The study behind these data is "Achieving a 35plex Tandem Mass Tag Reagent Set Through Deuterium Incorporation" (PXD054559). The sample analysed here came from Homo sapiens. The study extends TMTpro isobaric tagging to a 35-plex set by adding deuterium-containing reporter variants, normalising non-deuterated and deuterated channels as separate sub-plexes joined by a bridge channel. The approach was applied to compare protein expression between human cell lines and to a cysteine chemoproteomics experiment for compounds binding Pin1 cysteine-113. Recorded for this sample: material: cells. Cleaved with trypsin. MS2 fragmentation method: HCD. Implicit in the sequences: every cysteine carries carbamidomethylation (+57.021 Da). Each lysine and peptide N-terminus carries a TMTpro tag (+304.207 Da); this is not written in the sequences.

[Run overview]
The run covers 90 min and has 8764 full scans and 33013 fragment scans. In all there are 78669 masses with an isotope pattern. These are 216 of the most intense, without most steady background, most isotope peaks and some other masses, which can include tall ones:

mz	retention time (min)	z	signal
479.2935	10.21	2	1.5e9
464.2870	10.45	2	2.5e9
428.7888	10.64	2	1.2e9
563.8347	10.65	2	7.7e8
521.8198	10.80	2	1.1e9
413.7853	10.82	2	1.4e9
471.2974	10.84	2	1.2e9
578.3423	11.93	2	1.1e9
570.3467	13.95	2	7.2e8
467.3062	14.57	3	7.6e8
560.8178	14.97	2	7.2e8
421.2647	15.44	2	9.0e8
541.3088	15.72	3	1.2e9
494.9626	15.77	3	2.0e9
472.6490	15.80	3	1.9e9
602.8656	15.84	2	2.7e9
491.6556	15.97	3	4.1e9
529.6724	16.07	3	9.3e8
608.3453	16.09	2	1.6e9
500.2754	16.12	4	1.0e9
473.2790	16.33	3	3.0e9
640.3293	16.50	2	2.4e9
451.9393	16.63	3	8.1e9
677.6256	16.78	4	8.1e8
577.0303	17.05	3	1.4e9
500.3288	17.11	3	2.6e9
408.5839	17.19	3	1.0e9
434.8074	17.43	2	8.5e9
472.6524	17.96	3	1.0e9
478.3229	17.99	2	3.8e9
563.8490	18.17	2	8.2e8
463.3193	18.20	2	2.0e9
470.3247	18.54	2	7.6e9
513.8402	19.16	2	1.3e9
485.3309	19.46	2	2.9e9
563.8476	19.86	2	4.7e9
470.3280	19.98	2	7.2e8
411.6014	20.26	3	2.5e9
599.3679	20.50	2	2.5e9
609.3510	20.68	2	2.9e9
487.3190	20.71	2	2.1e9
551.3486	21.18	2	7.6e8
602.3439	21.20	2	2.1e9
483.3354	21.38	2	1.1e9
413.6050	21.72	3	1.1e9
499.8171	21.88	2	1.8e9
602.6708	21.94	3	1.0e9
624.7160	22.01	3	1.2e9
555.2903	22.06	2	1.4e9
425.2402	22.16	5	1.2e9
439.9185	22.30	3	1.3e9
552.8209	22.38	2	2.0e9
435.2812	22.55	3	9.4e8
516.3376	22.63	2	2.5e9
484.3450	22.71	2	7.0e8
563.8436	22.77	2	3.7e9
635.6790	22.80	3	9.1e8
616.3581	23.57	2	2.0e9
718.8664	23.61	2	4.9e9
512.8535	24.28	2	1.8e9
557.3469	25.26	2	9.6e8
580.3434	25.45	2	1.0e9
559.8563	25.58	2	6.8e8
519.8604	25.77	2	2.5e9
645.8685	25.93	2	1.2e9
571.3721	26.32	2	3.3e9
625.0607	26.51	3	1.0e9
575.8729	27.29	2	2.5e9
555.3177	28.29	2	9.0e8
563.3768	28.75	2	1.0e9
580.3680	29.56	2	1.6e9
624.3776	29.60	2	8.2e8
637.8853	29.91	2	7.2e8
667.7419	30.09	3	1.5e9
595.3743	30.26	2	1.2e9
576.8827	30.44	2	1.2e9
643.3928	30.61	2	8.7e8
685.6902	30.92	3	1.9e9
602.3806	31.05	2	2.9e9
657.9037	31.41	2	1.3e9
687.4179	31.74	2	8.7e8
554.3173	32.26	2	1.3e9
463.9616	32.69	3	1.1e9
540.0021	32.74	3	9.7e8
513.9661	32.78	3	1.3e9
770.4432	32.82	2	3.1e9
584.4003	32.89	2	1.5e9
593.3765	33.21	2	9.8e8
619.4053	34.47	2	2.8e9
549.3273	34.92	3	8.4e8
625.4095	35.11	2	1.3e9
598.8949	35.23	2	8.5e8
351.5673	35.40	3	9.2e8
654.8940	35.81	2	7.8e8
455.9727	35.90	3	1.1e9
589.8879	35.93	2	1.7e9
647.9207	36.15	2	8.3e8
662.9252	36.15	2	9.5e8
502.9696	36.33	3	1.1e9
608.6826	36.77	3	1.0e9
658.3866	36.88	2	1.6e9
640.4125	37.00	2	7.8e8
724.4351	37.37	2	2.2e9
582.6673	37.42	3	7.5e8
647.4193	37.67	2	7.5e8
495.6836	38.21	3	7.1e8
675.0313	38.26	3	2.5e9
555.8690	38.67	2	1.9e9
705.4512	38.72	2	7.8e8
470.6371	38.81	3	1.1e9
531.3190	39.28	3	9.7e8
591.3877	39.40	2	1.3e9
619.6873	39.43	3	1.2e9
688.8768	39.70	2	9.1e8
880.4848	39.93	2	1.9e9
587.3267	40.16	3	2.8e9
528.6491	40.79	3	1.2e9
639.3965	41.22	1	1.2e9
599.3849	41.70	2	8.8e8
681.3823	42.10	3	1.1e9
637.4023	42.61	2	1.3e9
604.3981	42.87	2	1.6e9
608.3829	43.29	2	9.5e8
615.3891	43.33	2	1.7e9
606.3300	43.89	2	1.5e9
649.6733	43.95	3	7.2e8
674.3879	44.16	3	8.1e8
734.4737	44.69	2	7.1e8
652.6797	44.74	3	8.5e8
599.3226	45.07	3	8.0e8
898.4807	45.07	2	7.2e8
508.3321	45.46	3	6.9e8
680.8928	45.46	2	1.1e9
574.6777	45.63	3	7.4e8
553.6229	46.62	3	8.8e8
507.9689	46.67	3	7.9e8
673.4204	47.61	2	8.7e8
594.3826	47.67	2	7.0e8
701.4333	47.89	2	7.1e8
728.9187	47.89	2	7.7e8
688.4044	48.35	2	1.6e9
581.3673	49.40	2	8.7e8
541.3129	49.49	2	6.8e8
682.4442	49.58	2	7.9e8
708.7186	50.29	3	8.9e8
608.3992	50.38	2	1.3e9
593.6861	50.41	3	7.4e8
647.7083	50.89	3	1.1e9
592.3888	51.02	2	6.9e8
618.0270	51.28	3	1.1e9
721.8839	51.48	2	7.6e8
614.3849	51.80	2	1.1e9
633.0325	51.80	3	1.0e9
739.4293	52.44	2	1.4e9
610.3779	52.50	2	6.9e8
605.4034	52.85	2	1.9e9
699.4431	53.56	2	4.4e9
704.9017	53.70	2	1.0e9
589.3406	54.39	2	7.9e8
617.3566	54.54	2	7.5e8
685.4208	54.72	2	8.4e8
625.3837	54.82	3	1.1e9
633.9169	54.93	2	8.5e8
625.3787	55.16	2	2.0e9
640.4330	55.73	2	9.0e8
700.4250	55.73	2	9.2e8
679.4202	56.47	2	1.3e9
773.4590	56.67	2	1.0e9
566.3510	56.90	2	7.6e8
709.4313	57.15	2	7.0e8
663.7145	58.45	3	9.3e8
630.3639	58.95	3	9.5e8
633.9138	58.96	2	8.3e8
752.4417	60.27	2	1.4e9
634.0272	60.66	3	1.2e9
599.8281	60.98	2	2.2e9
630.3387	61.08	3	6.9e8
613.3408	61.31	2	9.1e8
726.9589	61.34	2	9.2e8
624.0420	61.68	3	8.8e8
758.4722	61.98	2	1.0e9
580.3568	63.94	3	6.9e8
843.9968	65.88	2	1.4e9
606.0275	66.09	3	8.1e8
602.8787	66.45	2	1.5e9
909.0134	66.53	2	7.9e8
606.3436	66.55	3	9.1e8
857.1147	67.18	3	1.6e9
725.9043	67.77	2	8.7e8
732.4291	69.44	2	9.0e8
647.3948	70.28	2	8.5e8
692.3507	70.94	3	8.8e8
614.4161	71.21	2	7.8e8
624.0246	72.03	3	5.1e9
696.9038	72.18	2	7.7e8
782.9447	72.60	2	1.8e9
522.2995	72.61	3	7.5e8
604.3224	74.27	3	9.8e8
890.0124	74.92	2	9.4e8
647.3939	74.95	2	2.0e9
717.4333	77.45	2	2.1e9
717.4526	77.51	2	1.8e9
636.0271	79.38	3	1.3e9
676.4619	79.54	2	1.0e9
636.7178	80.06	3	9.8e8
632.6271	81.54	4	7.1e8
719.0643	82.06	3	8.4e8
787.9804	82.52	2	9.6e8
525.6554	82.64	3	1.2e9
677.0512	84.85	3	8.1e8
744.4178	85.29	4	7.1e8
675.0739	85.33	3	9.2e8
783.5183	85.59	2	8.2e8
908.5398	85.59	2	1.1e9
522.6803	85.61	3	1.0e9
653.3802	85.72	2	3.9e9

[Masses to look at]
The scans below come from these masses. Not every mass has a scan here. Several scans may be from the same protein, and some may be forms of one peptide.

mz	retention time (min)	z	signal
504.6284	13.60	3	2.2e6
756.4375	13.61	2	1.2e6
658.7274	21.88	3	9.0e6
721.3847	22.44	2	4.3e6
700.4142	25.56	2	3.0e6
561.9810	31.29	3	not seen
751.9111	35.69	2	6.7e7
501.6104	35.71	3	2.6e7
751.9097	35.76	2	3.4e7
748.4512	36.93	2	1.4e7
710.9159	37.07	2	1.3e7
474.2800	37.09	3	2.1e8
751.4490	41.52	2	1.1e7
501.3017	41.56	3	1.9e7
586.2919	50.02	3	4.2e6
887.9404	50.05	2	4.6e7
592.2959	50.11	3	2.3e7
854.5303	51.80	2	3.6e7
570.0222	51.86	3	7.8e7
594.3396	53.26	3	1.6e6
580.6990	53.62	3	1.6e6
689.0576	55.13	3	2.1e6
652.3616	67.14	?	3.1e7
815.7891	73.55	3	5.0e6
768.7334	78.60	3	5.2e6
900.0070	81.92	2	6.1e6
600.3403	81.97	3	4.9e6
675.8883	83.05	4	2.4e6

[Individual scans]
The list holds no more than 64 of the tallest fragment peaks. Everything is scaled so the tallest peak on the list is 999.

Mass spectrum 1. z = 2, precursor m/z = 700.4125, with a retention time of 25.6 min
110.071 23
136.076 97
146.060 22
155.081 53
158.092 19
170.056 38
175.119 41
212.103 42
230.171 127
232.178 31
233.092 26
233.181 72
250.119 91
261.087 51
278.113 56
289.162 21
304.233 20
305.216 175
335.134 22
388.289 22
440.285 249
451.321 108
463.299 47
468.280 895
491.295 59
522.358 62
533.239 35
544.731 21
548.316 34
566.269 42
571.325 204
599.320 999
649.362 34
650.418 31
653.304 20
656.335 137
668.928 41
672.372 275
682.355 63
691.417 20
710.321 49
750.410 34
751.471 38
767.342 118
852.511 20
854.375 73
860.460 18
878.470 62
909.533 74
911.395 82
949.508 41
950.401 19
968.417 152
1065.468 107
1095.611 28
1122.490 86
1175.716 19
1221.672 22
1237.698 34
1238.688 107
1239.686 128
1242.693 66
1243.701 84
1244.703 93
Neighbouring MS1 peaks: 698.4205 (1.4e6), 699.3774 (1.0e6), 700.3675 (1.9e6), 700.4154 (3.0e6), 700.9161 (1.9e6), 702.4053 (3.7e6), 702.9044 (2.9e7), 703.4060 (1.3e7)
Assignments: y1 451.321, y2 522.358, y3 650.418, y4 751.471, y5 852.511, y6 909.533, b1 491.295, b2 548.316, b3 649.362, b4 750.410, b5 878.470, b6 949.508, b5-H2O 860.460, a1 463.299, intact tag 305.216
Top candidate: WGTTQAK [high, 90%]
Protein: Disco-interacting protein 2 homolog B (DIP2B, Q9P265)

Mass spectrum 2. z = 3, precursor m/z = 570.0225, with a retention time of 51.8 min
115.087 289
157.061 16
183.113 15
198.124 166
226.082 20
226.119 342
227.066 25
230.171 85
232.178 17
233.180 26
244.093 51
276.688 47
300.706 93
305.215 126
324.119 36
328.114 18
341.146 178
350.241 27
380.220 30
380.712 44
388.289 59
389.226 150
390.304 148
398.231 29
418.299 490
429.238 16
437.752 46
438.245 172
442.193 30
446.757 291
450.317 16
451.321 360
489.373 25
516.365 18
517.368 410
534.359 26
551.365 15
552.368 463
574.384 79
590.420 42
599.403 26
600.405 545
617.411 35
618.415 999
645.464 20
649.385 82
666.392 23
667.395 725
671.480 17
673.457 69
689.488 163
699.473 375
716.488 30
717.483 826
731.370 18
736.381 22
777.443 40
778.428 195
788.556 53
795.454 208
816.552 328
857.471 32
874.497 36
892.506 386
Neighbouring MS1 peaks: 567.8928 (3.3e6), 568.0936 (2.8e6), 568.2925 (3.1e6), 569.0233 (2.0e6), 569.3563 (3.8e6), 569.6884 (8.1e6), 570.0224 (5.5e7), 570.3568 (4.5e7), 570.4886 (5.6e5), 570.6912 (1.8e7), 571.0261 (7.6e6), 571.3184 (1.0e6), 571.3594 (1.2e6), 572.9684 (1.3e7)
Assignments: y1 451.321, y2 552.368, y2++ 276.688, y3 667.395, y4 795.454, y4++ 398.231, y5 892.506, y5++ 446.757, b1 418.299, b2 517.368, b3 618.415, b4 717.483, b5 816.552, y2-H2O 534.359, y3-H2O 649.385, y4-H2O 777.443, y4-NH3 778.428, y4-H2O++ 389.226, y5-H2O 874.497, y5-H2O++ 437.752, y5-NH3++ 438.245, b3-H2O 600.405, b4-H2O 699.473, a1 390.304, a2 489.373, a3 590.420, a4 689.488, a5 788.556, PQ-CO internal 198.124, PQ internal 226.119, QD internal 244.093, PQD internal 341.146, PQDT internal 442.193, intact tag 305.215
Top candidate: IVTVVPQDTK [very high, 99%]
Protein: Elongator complex protein 1 (ELP1, O95163)

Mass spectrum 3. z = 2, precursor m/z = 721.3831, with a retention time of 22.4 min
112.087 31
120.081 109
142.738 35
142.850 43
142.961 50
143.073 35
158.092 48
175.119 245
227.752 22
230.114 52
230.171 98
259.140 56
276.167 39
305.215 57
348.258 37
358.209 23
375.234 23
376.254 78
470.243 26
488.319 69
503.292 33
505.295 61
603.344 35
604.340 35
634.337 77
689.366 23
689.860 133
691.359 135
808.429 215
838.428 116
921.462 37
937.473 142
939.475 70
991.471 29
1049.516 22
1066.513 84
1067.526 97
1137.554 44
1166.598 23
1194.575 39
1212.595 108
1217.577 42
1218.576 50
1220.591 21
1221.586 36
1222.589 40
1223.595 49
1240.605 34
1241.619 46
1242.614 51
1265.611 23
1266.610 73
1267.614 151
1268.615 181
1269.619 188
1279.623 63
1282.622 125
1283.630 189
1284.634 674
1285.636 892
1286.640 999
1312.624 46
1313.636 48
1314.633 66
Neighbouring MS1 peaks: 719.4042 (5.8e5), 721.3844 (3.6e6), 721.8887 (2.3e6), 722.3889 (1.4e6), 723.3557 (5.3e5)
Assignments: y1 175.119, y2 276.167, y3 375.234, y4 503.292, y5 604.340, y7 808.429, y8 937.473, y9 1066.513, b1 376.254, b2 505.295, b3 634.337, b4 691.359, b5 838.428, b6 939.475, b7 1067.526, b8 1166.598, y1-NH3 158.092, y2-NH3 259.140, y3-NH3 358.209, b6-H2O 921.462, b7-H2O 1049.516, a1 348.258, immonium R-NH3 112.087, immonium F 120.081, intact tag 305.215
Top candidate: AEEGFTQVTR [very high, 99%]
Protein: RNA-binding protein PNO1 (PNO1, Q9NRX1)

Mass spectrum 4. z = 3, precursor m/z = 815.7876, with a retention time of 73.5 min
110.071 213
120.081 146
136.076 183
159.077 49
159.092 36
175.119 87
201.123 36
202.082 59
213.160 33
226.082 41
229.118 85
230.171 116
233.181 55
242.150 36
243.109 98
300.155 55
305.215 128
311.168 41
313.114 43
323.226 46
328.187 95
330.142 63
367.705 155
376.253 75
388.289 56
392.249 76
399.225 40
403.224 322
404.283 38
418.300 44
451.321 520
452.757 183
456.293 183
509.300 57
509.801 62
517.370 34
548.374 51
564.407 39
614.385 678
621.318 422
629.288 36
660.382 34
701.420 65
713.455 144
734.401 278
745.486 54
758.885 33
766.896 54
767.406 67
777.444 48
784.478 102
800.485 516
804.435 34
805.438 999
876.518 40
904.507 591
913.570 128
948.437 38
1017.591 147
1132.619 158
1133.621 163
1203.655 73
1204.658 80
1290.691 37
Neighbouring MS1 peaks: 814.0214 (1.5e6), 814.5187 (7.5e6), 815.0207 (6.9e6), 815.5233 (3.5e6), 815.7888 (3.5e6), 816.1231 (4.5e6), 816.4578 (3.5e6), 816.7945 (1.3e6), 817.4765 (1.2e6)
Assignments: y1 451.321, y2 614.385, y3 713.455, y4 800.485, y5 913.570, b1 392.249, b3 621.318, b4 734.401, b5 805.438, b6 904.507, b7 1017.591, b8 1132.619, b9 1203.655, b10 1290.691, a5 777.444, a6 876.518, AS internal 159.077, IS internal 201.123, SN internal 202.082, VL internal 213.160, DL internal 229.118, QI internal 242.150, NQ internal 243.109, DLA internal 300.155, VLD internal 328.187, SNQ internal 330.142, DLAV internal 399.225, immonium Y 136.076, intact tag 305.215, b8 isotope 1133.621, b9 isotope 1204.658
Top candidate: SNDLAVLDASNQISVYK [very high, 99%]
Protein: Elongator complex protein 1 (ELP1, O95163)

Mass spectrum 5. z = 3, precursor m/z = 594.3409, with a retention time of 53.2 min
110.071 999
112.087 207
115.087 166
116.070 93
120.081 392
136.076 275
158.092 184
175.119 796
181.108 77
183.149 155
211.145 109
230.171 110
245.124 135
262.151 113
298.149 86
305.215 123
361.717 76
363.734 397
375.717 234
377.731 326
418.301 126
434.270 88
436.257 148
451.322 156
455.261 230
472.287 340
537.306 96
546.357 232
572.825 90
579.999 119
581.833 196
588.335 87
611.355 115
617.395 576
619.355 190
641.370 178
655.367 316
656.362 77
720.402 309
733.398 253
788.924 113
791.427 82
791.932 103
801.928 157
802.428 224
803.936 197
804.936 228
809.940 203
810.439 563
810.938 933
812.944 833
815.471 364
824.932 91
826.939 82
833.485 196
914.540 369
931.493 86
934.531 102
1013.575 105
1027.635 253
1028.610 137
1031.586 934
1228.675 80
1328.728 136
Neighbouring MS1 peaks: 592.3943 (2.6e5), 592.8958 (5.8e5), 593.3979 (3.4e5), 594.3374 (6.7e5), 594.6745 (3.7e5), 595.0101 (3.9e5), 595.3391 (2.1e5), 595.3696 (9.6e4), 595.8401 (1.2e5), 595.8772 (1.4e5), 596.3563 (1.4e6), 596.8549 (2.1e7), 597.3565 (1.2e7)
Assignments: y1 175.119, y2 262.151, y4 472.287, y5 619.355, y6 720.402, y7 833.485, y8 934.531, y9 1031.586, b1 436.257, b2 537.306, b4++ 375.717, b8++ 581.833, b9++ 655.367, y1-NH3 158.092, y2-NH3 245.124, y4-NH3 455.261, y7-H2O 815.471, y9-H2O 1013.575, y12-NH3 1328.728, b4-NH3 733.398, b6-NH3 931.493, b8-H2O++ 572.825, precursor-H2O+++ 588.335, PI-CO internal 183.149, PI internal 211.145, immonium R-NH3 112.087, immonium F 120.081, intact tag 305.215
Top candidate: MTGRPTLTFPISR [very high, 99%]
Protein: Phosphorylase b kinase regulatory subunit alpha, liver isoform (PHKA2, P46019)

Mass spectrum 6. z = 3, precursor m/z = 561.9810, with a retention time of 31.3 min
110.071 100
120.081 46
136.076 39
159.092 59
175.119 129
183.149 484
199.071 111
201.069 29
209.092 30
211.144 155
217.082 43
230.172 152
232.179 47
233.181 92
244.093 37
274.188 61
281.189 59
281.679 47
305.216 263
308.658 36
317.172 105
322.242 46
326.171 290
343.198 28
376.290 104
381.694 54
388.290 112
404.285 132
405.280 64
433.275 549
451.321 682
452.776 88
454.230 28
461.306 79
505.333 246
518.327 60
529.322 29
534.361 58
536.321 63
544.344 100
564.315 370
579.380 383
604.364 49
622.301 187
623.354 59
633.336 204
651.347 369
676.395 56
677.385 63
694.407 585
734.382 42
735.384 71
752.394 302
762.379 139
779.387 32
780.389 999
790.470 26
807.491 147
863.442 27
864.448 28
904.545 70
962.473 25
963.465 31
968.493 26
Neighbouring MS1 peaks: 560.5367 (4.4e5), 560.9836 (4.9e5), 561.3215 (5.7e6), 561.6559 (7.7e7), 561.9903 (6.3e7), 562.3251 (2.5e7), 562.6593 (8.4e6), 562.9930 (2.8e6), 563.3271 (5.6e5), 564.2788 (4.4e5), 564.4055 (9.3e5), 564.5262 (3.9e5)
Assignments: y1 451.321, y2 579.380, y3 694.407, y4 807.491, y5 904.545, y5++ 452.776, b1 433.275, b2 564.315, b3 651.347, b4 780.389, y2-NH3++ 281.679, y3-H2O 676.395, y3-NH3 677.385, y4-NH3 790.470, b3-H2O 633.336, b4-H2O 762.379, a1 405.280, a2 536.321, a3 623.354, a4 752.394, PL-CO internal 183.149, SE-H2O internal 199.071, PL internal 211.144, SE internal 217.082, DQ internal 244.093, PLD internal 326.171, PLDQ internal 454.230, intact tag 305.216
Top candidate: QMSEPLDQK [very high, 99%]
Protein: Peroxisomal ATPase PEX1 (PEX1, O43933)

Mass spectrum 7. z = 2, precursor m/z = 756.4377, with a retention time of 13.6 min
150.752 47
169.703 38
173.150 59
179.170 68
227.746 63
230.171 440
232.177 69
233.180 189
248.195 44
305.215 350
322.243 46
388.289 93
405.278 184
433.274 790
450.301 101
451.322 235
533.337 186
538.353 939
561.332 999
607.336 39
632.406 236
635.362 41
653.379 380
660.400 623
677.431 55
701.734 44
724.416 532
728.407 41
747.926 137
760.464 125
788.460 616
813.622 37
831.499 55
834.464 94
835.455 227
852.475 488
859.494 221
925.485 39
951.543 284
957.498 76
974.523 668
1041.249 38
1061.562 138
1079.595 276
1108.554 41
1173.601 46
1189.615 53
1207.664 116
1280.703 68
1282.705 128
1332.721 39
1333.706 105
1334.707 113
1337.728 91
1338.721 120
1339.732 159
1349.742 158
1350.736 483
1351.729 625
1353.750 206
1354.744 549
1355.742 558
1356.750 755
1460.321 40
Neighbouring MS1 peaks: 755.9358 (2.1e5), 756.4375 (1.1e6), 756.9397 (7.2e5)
Assignments: y1 451.322, y2 538.353, y3 653.379, y4 724.416, y5 852.475, y6 951.543, y7 1079.595, b1 433.274, b2 561.332, b3 660.400, b4 788.460, b5 859.494, b6 974.523, b7 1061.562, y3-H2O 635.362, y5-H2O 834.464, y5-NH3 835.455, b6-NH3 957.498, a1 405.278, a2 533.337, a3 632.406, a4 760.464, a5 831.499, precursor-NH3++ 747.926, intact tag 305.215
Top candidate: QQVQADSK [very high, 99%]
Protein: Syntaxin-binding protein 4 (STXBP4, Q6ZWJ1)

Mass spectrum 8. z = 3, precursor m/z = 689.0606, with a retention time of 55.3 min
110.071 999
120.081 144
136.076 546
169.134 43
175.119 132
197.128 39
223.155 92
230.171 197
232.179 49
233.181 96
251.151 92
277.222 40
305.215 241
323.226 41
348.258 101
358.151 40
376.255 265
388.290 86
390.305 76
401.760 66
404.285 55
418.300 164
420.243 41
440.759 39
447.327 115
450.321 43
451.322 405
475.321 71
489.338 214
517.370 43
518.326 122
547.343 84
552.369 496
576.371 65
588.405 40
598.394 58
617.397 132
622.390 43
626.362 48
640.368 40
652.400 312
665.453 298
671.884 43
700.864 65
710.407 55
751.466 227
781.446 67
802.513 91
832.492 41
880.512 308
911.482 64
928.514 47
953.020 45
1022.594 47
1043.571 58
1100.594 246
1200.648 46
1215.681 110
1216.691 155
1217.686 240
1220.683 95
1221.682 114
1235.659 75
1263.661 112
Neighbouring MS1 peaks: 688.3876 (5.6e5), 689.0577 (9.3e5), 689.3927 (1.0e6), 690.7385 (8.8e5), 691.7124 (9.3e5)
Assignments: y1 451.322, y2 552.369, y3 665.453, y4 802.513, y4++ 401.760, y6 1022.594, b1 376.255, b2 489.338, b3 652.400, b4 751.466, b5 880.512, b6 1043.571, b7 1100.594, b8 1263.661, b9++ 700.864, a1 348.258, a8 1235.659, HI-CO internal 223.155, HI internal 251.151, GYH internal 358.151, immonium H 110.071, immonium Y 136.076, intact tag 305.215
Top candidate: AIYVEYGYHITK [very high, 99%]
Protein: Phosphopentomutase (PGM2, Q96G03)

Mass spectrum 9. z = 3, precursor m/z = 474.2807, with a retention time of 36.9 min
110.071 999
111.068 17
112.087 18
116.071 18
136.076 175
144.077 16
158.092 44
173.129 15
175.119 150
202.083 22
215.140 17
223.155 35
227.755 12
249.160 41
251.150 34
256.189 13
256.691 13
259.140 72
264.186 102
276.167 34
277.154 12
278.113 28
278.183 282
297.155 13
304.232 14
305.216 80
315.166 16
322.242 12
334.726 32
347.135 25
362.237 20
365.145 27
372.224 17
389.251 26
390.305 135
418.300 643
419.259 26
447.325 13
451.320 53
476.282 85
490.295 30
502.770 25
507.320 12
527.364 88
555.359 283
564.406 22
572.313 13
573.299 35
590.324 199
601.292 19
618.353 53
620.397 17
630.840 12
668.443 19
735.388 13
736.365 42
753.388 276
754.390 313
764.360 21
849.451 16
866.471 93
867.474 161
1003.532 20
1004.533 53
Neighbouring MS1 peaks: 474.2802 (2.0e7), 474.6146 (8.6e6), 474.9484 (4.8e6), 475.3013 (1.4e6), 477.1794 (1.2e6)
Assignments: y1 175.119, y2 276.167, y3 389.251, y4 476.282, y5 590.324, y6 753.388, y7 866.471, y8 1003.532, b1 418.300, b2 555.359, b2++ 278.183, b3 668.443, b3++ 334.726, y1-NH3 158.092, y2-NH3 259.140, y3-NH3 372.224, y5-H2O 572.313, y5-NH3 573.299, y6-H2O 735.388, y6-NH3 736.365, y7-NH3 849.451, a1 390.305, a2 527.364, NS internal 202.083, LT internal 215.140, HL-CO internal 223.155, LY-CO internal 249.160, HL internal 251.150, LY internal 277.154, YN internal 278.113, NSL-H2O internal 297.155, NSL internal 315.166, YNS-H2O internal 347.135, YNS internal 365.145, immonium H 110.071, immonium R-NH3 112.087, immonium Y 136.076, intact tag 305.216
Top candidate: LHLYNSLTR [very high, 99%]
Protein: Cysteine--tRNA ligase, cytoplasmic (CARS1, P49589)

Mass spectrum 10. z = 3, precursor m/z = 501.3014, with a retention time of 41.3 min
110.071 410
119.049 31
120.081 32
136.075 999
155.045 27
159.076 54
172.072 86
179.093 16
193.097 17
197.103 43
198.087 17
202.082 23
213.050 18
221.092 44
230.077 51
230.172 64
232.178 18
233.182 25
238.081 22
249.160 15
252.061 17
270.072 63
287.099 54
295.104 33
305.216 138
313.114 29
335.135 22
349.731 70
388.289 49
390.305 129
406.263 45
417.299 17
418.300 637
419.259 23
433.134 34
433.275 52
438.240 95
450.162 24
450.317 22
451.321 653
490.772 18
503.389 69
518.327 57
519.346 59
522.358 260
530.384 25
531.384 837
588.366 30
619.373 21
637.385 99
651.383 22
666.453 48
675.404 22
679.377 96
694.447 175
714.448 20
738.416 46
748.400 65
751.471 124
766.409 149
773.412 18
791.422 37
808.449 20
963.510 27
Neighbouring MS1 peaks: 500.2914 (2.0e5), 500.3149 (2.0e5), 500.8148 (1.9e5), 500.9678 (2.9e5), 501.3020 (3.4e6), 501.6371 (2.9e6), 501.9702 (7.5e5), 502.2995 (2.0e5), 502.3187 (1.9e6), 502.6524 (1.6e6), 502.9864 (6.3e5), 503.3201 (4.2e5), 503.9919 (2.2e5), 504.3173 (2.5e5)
Assignments: y1 451.321, y2 522.358, y3 637.385, y5 808.449, b1 418.300, b2 531.384, b3 694.447, b4 751.471, y3-H2O 619.373, y5-NH3 791.422, b6-NH3 963.510, a1 390.305, a2 503.389, a3 666.453, GN internal 172.072, YG-CO internal 193.097, ND-CO internal 202.082, YG internal 221.092, ND internal 230.077, GND internal 287.099, YGN internal 335.135, YGND internal 450.162, immonium Y 136.075, intact tag 305.216
Top candidate: LLYGNDAK [very high, 99%]
Protein: Large ribosomal subunit protein mL37 (MRPL37, Q9BZE1)

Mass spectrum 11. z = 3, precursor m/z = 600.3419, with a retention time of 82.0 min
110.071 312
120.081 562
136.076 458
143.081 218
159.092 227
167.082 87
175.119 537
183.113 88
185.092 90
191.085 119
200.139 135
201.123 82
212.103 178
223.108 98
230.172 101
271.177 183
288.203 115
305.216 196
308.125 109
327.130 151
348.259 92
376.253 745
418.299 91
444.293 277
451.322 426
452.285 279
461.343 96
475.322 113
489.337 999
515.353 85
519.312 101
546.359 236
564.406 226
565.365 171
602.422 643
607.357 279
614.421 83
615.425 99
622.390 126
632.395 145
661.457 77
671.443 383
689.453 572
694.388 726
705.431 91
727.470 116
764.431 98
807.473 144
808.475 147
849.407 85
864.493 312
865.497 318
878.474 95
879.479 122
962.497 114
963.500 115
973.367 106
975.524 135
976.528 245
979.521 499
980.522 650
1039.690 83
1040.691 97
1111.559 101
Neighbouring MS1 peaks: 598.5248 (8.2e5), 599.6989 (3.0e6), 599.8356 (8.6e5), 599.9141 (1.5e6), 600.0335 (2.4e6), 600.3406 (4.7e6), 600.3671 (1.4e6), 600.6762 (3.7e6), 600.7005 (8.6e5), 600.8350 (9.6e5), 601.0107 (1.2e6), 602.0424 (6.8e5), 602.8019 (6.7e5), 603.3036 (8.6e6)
Assignments: y1 175.119, y2 288.203, y4 444.293, y5 607.357, y6 694.388, y7 807.473, y8 864.493, y9 979.521, b1 376.253, b2 489.337, b3 602.422, b4 689.453, y2-NH3 271.177, y9-NH3 962.497, b4-H2O 671.443, b7-NH3 975.524, a1 348.259, a2 461.343, a4 661.457, LS-H2O internal 183.113, LS internal 201.123, SYG internal 308.125, immonium Y 136.076, intact tag 305.216, y7 isotope 808.475, y8 isotope 865.497, y9-NH3 isotope 963.500
Top candidate: AILSMN(+0.98)GLSYGVIR [very high, 99%]
Protein: Disco-interacting protein 2 homolog B (DIP2B, Q9P265)

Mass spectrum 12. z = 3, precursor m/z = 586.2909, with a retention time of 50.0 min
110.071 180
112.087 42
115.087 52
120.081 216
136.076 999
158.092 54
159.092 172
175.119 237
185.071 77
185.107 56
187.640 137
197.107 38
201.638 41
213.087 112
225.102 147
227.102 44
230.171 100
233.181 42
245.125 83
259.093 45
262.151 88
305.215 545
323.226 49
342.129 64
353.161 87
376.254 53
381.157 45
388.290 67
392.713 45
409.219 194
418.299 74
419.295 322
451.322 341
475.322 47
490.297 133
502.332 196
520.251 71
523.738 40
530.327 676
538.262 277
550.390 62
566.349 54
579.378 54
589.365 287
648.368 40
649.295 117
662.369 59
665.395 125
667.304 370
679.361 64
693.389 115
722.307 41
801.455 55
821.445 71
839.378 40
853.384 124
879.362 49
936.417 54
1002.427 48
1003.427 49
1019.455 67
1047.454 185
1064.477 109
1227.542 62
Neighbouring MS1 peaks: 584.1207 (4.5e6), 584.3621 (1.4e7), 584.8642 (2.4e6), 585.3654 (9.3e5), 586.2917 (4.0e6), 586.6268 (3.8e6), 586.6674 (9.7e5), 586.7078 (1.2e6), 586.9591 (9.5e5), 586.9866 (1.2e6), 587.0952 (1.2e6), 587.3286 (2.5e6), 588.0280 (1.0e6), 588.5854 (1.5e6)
Assignments: y1 175.119, y2 262.151, y3 409.219, y4 538.262, y5 667.304, y6 853.384, y7 936.417, y8 1064.477, y9 1227.542, b2 530.327, b3 693.389, b4 821.445, y1-NH3 158.092, y2-NH3 245.125, y4-H2O 520.251, y5-H2O 649.295, y8-NH3 1047.454, y8-H2O++ 523.738, a2 502.332, a3 665.395, EE internal 259.093, immonium R-NH3 112.087, immonium F 120.081, immonium Y 136.076, immonium W 159.092, intact tag 305.215
Top candidate: PQYQT(-18.01)WEEFSR [high, 90%]
Protein: Signal recognition particle 9 kDa protein (SRP9, P49458)

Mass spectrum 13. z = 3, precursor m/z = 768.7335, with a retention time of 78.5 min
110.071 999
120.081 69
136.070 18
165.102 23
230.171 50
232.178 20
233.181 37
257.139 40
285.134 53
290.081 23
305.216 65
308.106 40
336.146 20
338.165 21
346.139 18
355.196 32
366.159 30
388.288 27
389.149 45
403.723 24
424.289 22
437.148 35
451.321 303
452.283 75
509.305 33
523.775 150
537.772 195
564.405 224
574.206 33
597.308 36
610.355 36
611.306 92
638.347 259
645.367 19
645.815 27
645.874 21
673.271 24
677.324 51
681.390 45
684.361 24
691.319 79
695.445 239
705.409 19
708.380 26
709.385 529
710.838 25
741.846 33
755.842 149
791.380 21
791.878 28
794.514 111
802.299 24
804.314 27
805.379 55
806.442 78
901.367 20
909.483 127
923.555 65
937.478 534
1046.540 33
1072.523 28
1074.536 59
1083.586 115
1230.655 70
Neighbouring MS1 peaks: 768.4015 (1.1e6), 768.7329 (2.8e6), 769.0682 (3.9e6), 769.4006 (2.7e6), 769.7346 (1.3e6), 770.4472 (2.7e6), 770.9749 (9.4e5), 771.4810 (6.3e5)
Assignments: y1 451.321, y2 564.405, y3 695.445, y4 794.514, y5 923.555, y6 1083.586, y7 1230.655, y8++ 684.361, b1 452.283, b2 509.305, b3 638.347, b4 709.385, b5 806.442, b6 937.478, b7 1074.536, b7++ 537.772, b8++ 611.306, b9++ 691.319, b10++ 755.842, b11++ 805.379, a1 424.289, a3 610.355, a4 681.390, a6 909.483, a7 1046.540, HF-CO internal 257.139, HF internal 285.134, CE internal 290.081, FC internal 308.106, PMH internal 366.159, CEV internal 389.149, FCE internal 437.148, HFCE internal 574.206, PMHFCE internal 802.299, immonium H 110.071, immonium F 120.081, intact tag 305.216
Top candidate: FGEAPMHFCEVMLK [very high, 99%]
Protein: Anaphase-promoting complex subunit 2 (ANAPC2, Q9UJX6)

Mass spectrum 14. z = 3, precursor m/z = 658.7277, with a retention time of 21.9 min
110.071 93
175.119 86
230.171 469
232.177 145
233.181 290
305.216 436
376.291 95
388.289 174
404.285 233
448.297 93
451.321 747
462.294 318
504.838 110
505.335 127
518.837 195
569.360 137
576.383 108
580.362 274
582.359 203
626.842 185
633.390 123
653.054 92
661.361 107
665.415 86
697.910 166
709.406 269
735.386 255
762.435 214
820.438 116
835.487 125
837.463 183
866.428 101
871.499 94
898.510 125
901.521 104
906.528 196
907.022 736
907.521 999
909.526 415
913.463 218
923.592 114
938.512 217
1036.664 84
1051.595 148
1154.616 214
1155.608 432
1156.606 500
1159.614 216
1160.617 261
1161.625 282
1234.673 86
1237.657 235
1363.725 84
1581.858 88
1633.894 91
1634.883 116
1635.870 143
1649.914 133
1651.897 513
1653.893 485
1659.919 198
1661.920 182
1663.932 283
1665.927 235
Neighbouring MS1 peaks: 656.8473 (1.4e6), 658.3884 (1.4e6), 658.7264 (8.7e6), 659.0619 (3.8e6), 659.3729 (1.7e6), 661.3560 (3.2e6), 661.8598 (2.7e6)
Assignments: y1 451.321, y2 580.362, y3 709.406, y4 837.463, y5 938.512, y6 1051.595, y8 1237.657, b3++ 462.294, b4 1036.664, b4++ 518.837, b5++ 569.360, b6++ 633.390, b7++ 697.910, b8++ 762.435, y4-NH3 820.438, precursor-NH3+++ 653.054, intact tag 305.216
Top candidate: KGELTQEEK [very high, 99%]
Protein: Ankyrin repeat and MYND domain-containing protein 2 (ANKMY2, Q8IV38)

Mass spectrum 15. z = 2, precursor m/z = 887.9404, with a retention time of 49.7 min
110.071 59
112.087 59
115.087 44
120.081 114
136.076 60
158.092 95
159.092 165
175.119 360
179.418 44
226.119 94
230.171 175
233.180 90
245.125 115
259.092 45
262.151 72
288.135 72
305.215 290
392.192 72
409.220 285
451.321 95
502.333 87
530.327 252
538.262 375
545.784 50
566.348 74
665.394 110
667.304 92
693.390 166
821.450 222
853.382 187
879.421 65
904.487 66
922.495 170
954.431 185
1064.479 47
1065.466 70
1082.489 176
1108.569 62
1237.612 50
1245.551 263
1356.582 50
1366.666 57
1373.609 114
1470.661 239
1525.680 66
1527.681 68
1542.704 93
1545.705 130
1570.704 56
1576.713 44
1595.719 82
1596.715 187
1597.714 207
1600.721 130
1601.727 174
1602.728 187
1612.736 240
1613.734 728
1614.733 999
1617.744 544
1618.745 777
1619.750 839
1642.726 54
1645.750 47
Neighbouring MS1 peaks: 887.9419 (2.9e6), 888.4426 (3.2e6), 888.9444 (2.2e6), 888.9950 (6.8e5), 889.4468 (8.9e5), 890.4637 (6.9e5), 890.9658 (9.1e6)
Against scan 12, the neutral mass is about 18.02 Da heavier. Recurring here: that scan's b3, b4, y1, y2, y3, y4, y5 and y6. Moved by the same mass: scan 12's y7 to 954.431, y8 to 1082.489, y9 to 1245.551.
Assignments: y1 175.119, y2 262.151, y3 409.220, y4 538.262, y5 667.304, y6 853.382, y7 954.431, y8 1082.489, y9 1245.551, y10 1373.609, b2 530.327, b3 693.390, b4 821.450, b5 922.495, b6 1108.569, b7 1237.612, b8 1366.666, y1-NH3 158.092, y2-NH3 245.125, y3-NH3 392.192, y8-H2O 1064.479, y8-NH3 1065.466, y10-NH3 1356.582, b5-H2O 904.487, a2 502.333, a3 665.394, precursor-NH3++ 879.421, immonium R-NH3 112.087, immonium F 120.081, immonium Y 136.076, immonium W 159.092, intact tag 305.215
Top candidate: PQYQTWEEFSR [very high, 99%]
Protein: Signal recognition particle 9 kDa protein (SRP9, P49458)

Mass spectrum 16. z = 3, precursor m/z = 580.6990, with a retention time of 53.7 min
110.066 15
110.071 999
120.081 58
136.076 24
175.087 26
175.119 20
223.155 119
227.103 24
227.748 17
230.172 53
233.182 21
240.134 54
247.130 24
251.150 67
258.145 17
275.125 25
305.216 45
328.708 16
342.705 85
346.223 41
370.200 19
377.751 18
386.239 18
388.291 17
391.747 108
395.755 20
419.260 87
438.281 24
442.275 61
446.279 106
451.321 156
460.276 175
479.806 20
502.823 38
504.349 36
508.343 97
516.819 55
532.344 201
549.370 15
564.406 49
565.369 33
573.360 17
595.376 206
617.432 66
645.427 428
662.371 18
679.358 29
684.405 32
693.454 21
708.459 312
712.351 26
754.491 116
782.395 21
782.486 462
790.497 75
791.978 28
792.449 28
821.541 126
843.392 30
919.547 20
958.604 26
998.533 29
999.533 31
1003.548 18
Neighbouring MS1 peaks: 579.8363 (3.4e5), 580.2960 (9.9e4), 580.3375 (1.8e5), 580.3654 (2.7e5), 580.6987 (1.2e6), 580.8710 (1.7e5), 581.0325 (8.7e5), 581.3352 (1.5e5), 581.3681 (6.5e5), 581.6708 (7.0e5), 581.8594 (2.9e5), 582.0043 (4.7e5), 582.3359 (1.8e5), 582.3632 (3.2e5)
Assignments: y1 451.321, y2 508.343, y3 595.376, y4 708.459, y5 821.541, y6 958.604, y6++ 479.806, b1 419.260, b2 532.344, b3 645.427, b4 782.486, b4++ 391.747, b5 919.547, b5++ 460.276, b6++ 516.819, b7++ 573.360, y4-NH3++ 346.223, a2 504.349, a3 617.432, a4 754.491, LH-CO internal 223.155, LSG-H2O internal 240.134, HH-CO internal 247.130, LH internal 251.150, LSG internal 258.145, HH internal 275.125, immonium H 110.071, intact tag 305.216
Top candidate: NLLHHILSGK [very high, 99%]
Protein: Phosphorylase b kinase regulatory subunit alpha, liver isoform (PHKA2, P46019) (or a close relative)

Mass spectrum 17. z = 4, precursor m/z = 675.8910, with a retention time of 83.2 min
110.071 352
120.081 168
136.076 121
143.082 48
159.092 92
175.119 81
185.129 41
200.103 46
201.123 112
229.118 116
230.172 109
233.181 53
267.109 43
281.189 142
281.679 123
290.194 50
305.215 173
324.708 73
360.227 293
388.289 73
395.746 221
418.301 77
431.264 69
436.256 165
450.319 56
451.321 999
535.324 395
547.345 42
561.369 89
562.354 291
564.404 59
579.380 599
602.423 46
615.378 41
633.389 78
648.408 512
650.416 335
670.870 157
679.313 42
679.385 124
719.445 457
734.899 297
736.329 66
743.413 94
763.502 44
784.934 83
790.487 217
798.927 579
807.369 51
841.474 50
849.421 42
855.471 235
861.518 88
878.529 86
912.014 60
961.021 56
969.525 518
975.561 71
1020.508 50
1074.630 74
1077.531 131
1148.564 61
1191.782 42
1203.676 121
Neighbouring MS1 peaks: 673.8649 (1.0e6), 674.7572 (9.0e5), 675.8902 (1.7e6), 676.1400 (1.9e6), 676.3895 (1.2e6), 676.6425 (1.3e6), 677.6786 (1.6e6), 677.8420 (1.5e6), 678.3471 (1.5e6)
Assignments: y1 451.321, y2 579.380, y2++ 290.194, y3 650.416, y4 763.502, y5 878.529, b1 436.256, b2 535.324, b3 648.408, b4 719.445, b5 790.487, b6 861.518, b8 975.561, b9 1074.630, b10 1203.676, b11++ 670.870, b12++ 734.899, b13++ 798.927, b14++ 855.471, b15++ 912.014, b16++ 969.525, y2-H2O 561.369, y2-NH3 562.354, y2-NH3++ 281.679, y3-NH3 633.389, b16-NH3++ 961.021, AA internal 143.082, LA internal 185.129, AQ internal 200.103, VE-CO internal 201.123, VE internal 229.118, EH internal 267.109, immonium H 110.071, intact tag 305.215
Top candidate: MVLAAAGGVEHQQLLDLAQK [very high, 99%]
Protein: Cytochrome b-c1 complex subunit 1, mitochondrial (UQCRC1, P31930)

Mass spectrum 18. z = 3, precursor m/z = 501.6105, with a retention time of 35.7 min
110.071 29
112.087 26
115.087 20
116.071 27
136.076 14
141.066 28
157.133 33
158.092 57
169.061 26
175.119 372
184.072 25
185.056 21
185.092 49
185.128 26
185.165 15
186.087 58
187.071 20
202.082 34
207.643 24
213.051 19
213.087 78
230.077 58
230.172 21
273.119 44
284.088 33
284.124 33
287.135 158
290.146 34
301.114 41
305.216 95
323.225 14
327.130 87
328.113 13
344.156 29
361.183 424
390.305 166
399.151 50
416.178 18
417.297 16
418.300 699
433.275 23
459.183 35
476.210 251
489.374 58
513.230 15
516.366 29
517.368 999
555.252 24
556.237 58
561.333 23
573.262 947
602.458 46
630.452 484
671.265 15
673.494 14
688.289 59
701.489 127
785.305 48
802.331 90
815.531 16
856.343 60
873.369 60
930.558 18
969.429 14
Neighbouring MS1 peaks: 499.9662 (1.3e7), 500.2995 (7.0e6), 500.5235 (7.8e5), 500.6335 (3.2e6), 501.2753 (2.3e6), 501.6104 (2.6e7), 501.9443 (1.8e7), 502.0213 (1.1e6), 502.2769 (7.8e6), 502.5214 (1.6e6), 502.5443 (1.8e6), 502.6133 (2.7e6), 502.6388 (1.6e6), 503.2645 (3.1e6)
Assignments: y1 175.119, y2 290.146, y3 361.183, y4 476.210, y5 573.262, y5++ 287.135, y6 688.289, y7 802.331, y8 873.369, b1 418.300, b2 517.368, b3 630.452, b4 701.489, b5 815.531, b6 930.558, y1-NH3 158.092, y2-NH3 273.119, y3-NH3 344.156, y4-NH3 459.183, y5-H2O 555.252, y5-NH3 556.237, y6-NH3 671.265, y7-NH3 785.305, y8-NH3 856.343, y9-NH3 969.429, a1 390.305, a2 489.374, a3 602.458, a4 673.494, LA-CO internal 157.133, DP-CO internal 185.092, LA internal 185.128, AN internal 186.087, DA internal 187.071, ND-CO internal 202.082, DP internal 213.087, ND internal 230.077, PDA internal 284.124, AND internal 301.114, NDP internal 327.130, DPD internal 328.113, DPDA internal 399.151, immonium R-NH3 112.087, intact tag 305.216
Top candidate: IVLANDPDADR [very high, 99%]
Protein: Phosphopentomutase (PGM2, Q96G03)

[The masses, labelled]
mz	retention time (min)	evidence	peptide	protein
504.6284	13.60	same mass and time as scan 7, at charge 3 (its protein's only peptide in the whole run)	QQVQADSK	STXBP4 (rests on one peptide)
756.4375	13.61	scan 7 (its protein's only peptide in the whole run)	QQVQADSK	STXBP4 (rests on one peptide)
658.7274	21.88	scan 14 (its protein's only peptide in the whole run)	KGELTQEEK	ANKMY2 (rests on one peptide)
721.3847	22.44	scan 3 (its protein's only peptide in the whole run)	AEEGFTQVTR	PNO1 (rests on one peptide)
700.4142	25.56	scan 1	WGTTQAK	DIP2B
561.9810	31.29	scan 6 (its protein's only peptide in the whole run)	QMSEPLDQK	PEX1 (rests on one peptide)
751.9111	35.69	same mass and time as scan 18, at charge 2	IVLANDPDADR	PGM2
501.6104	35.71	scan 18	IVLANDPDADR	PGM2
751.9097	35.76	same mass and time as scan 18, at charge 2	IVLANDPDADR	PGM2
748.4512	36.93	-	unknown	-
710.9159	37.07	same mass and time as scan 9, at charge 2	LHLYNSLTR	CARS1
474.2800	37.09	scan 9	LHLYNSLTR	CARS1
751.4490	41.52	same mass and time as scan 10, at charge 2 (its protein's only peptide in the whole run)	LLYGNDAK	MRPL37 (rests on one peptide)
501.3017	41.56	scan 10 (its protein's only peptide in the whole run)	LLYGNDAK	MRPL37 (rests on one peptide)
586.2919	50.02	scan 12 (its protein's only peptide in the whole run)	PQYQT(-18.01)WEEFSR	SRP9 (rests on one peptide)
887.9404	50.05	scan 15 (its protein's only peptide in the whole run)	PQYQTWEEFSR	SRP9 (rests on one peptide)
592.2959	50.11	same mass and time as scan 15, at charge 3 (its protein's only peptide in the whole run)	PQYQTWEEFSR	SRP9 (rests on one peptide)
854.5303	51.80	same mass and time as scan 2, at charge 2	IVTVVPQDTK	ELP1
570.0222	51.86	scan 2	IVTVVPQDTK	ELP1
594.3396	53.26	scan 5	MTGRPTLTFPISR	PHKA2
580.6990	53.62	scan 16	NLLHHILSGK	PHKA2 (or a close relative)
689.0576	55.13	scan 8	AIYVEYGYHITK	PGM2
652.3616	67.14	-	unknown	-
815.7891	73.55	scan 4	SNDLAVLDASNQISVYK	ELP1
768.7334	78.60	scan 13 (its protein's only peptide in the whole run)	FGEAPMHFCEVMLK	ANAPC2 (rests on one peptide)
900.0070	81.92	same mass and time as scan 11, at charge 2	AILSMN(+0.98)GLSYGVIR	DIP2B
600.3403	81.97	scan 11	AILSMN(+0.98)GLSYGVIR	DIP2B
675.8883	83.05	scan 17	MVLAAAGGVEHQQLLDLAQK	UQCRC1

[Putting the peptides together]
- Scans 1 and 11: 2 peptides of Disco-interacting protein 2 homolog B (DIP2B, Q9P265). These scans cover residues 346-352 and 695-708 of its 1576 residues.
- Scans 2 and 4: 2 peptides of Elongator complex protein 1 (ELP1, O95163). These scans cover residues 436-452 and 697-706 of its 1332 residues.
- Scans 5 and 16: 2 peptides of Phosphorylase b kinase regulatory subunit alpha, liver isoform (PHKA2, P46019). These scans cover residues 556-568 and 953-962 of its 1235 residues. 1 of the peptides could also come from a close relative.
- Scans 8 and 18: 2 peptides of Phosphopentomutase (PGM2, Q96G03). These scans cover residues 317-327 and 467-478 of its 612 residues.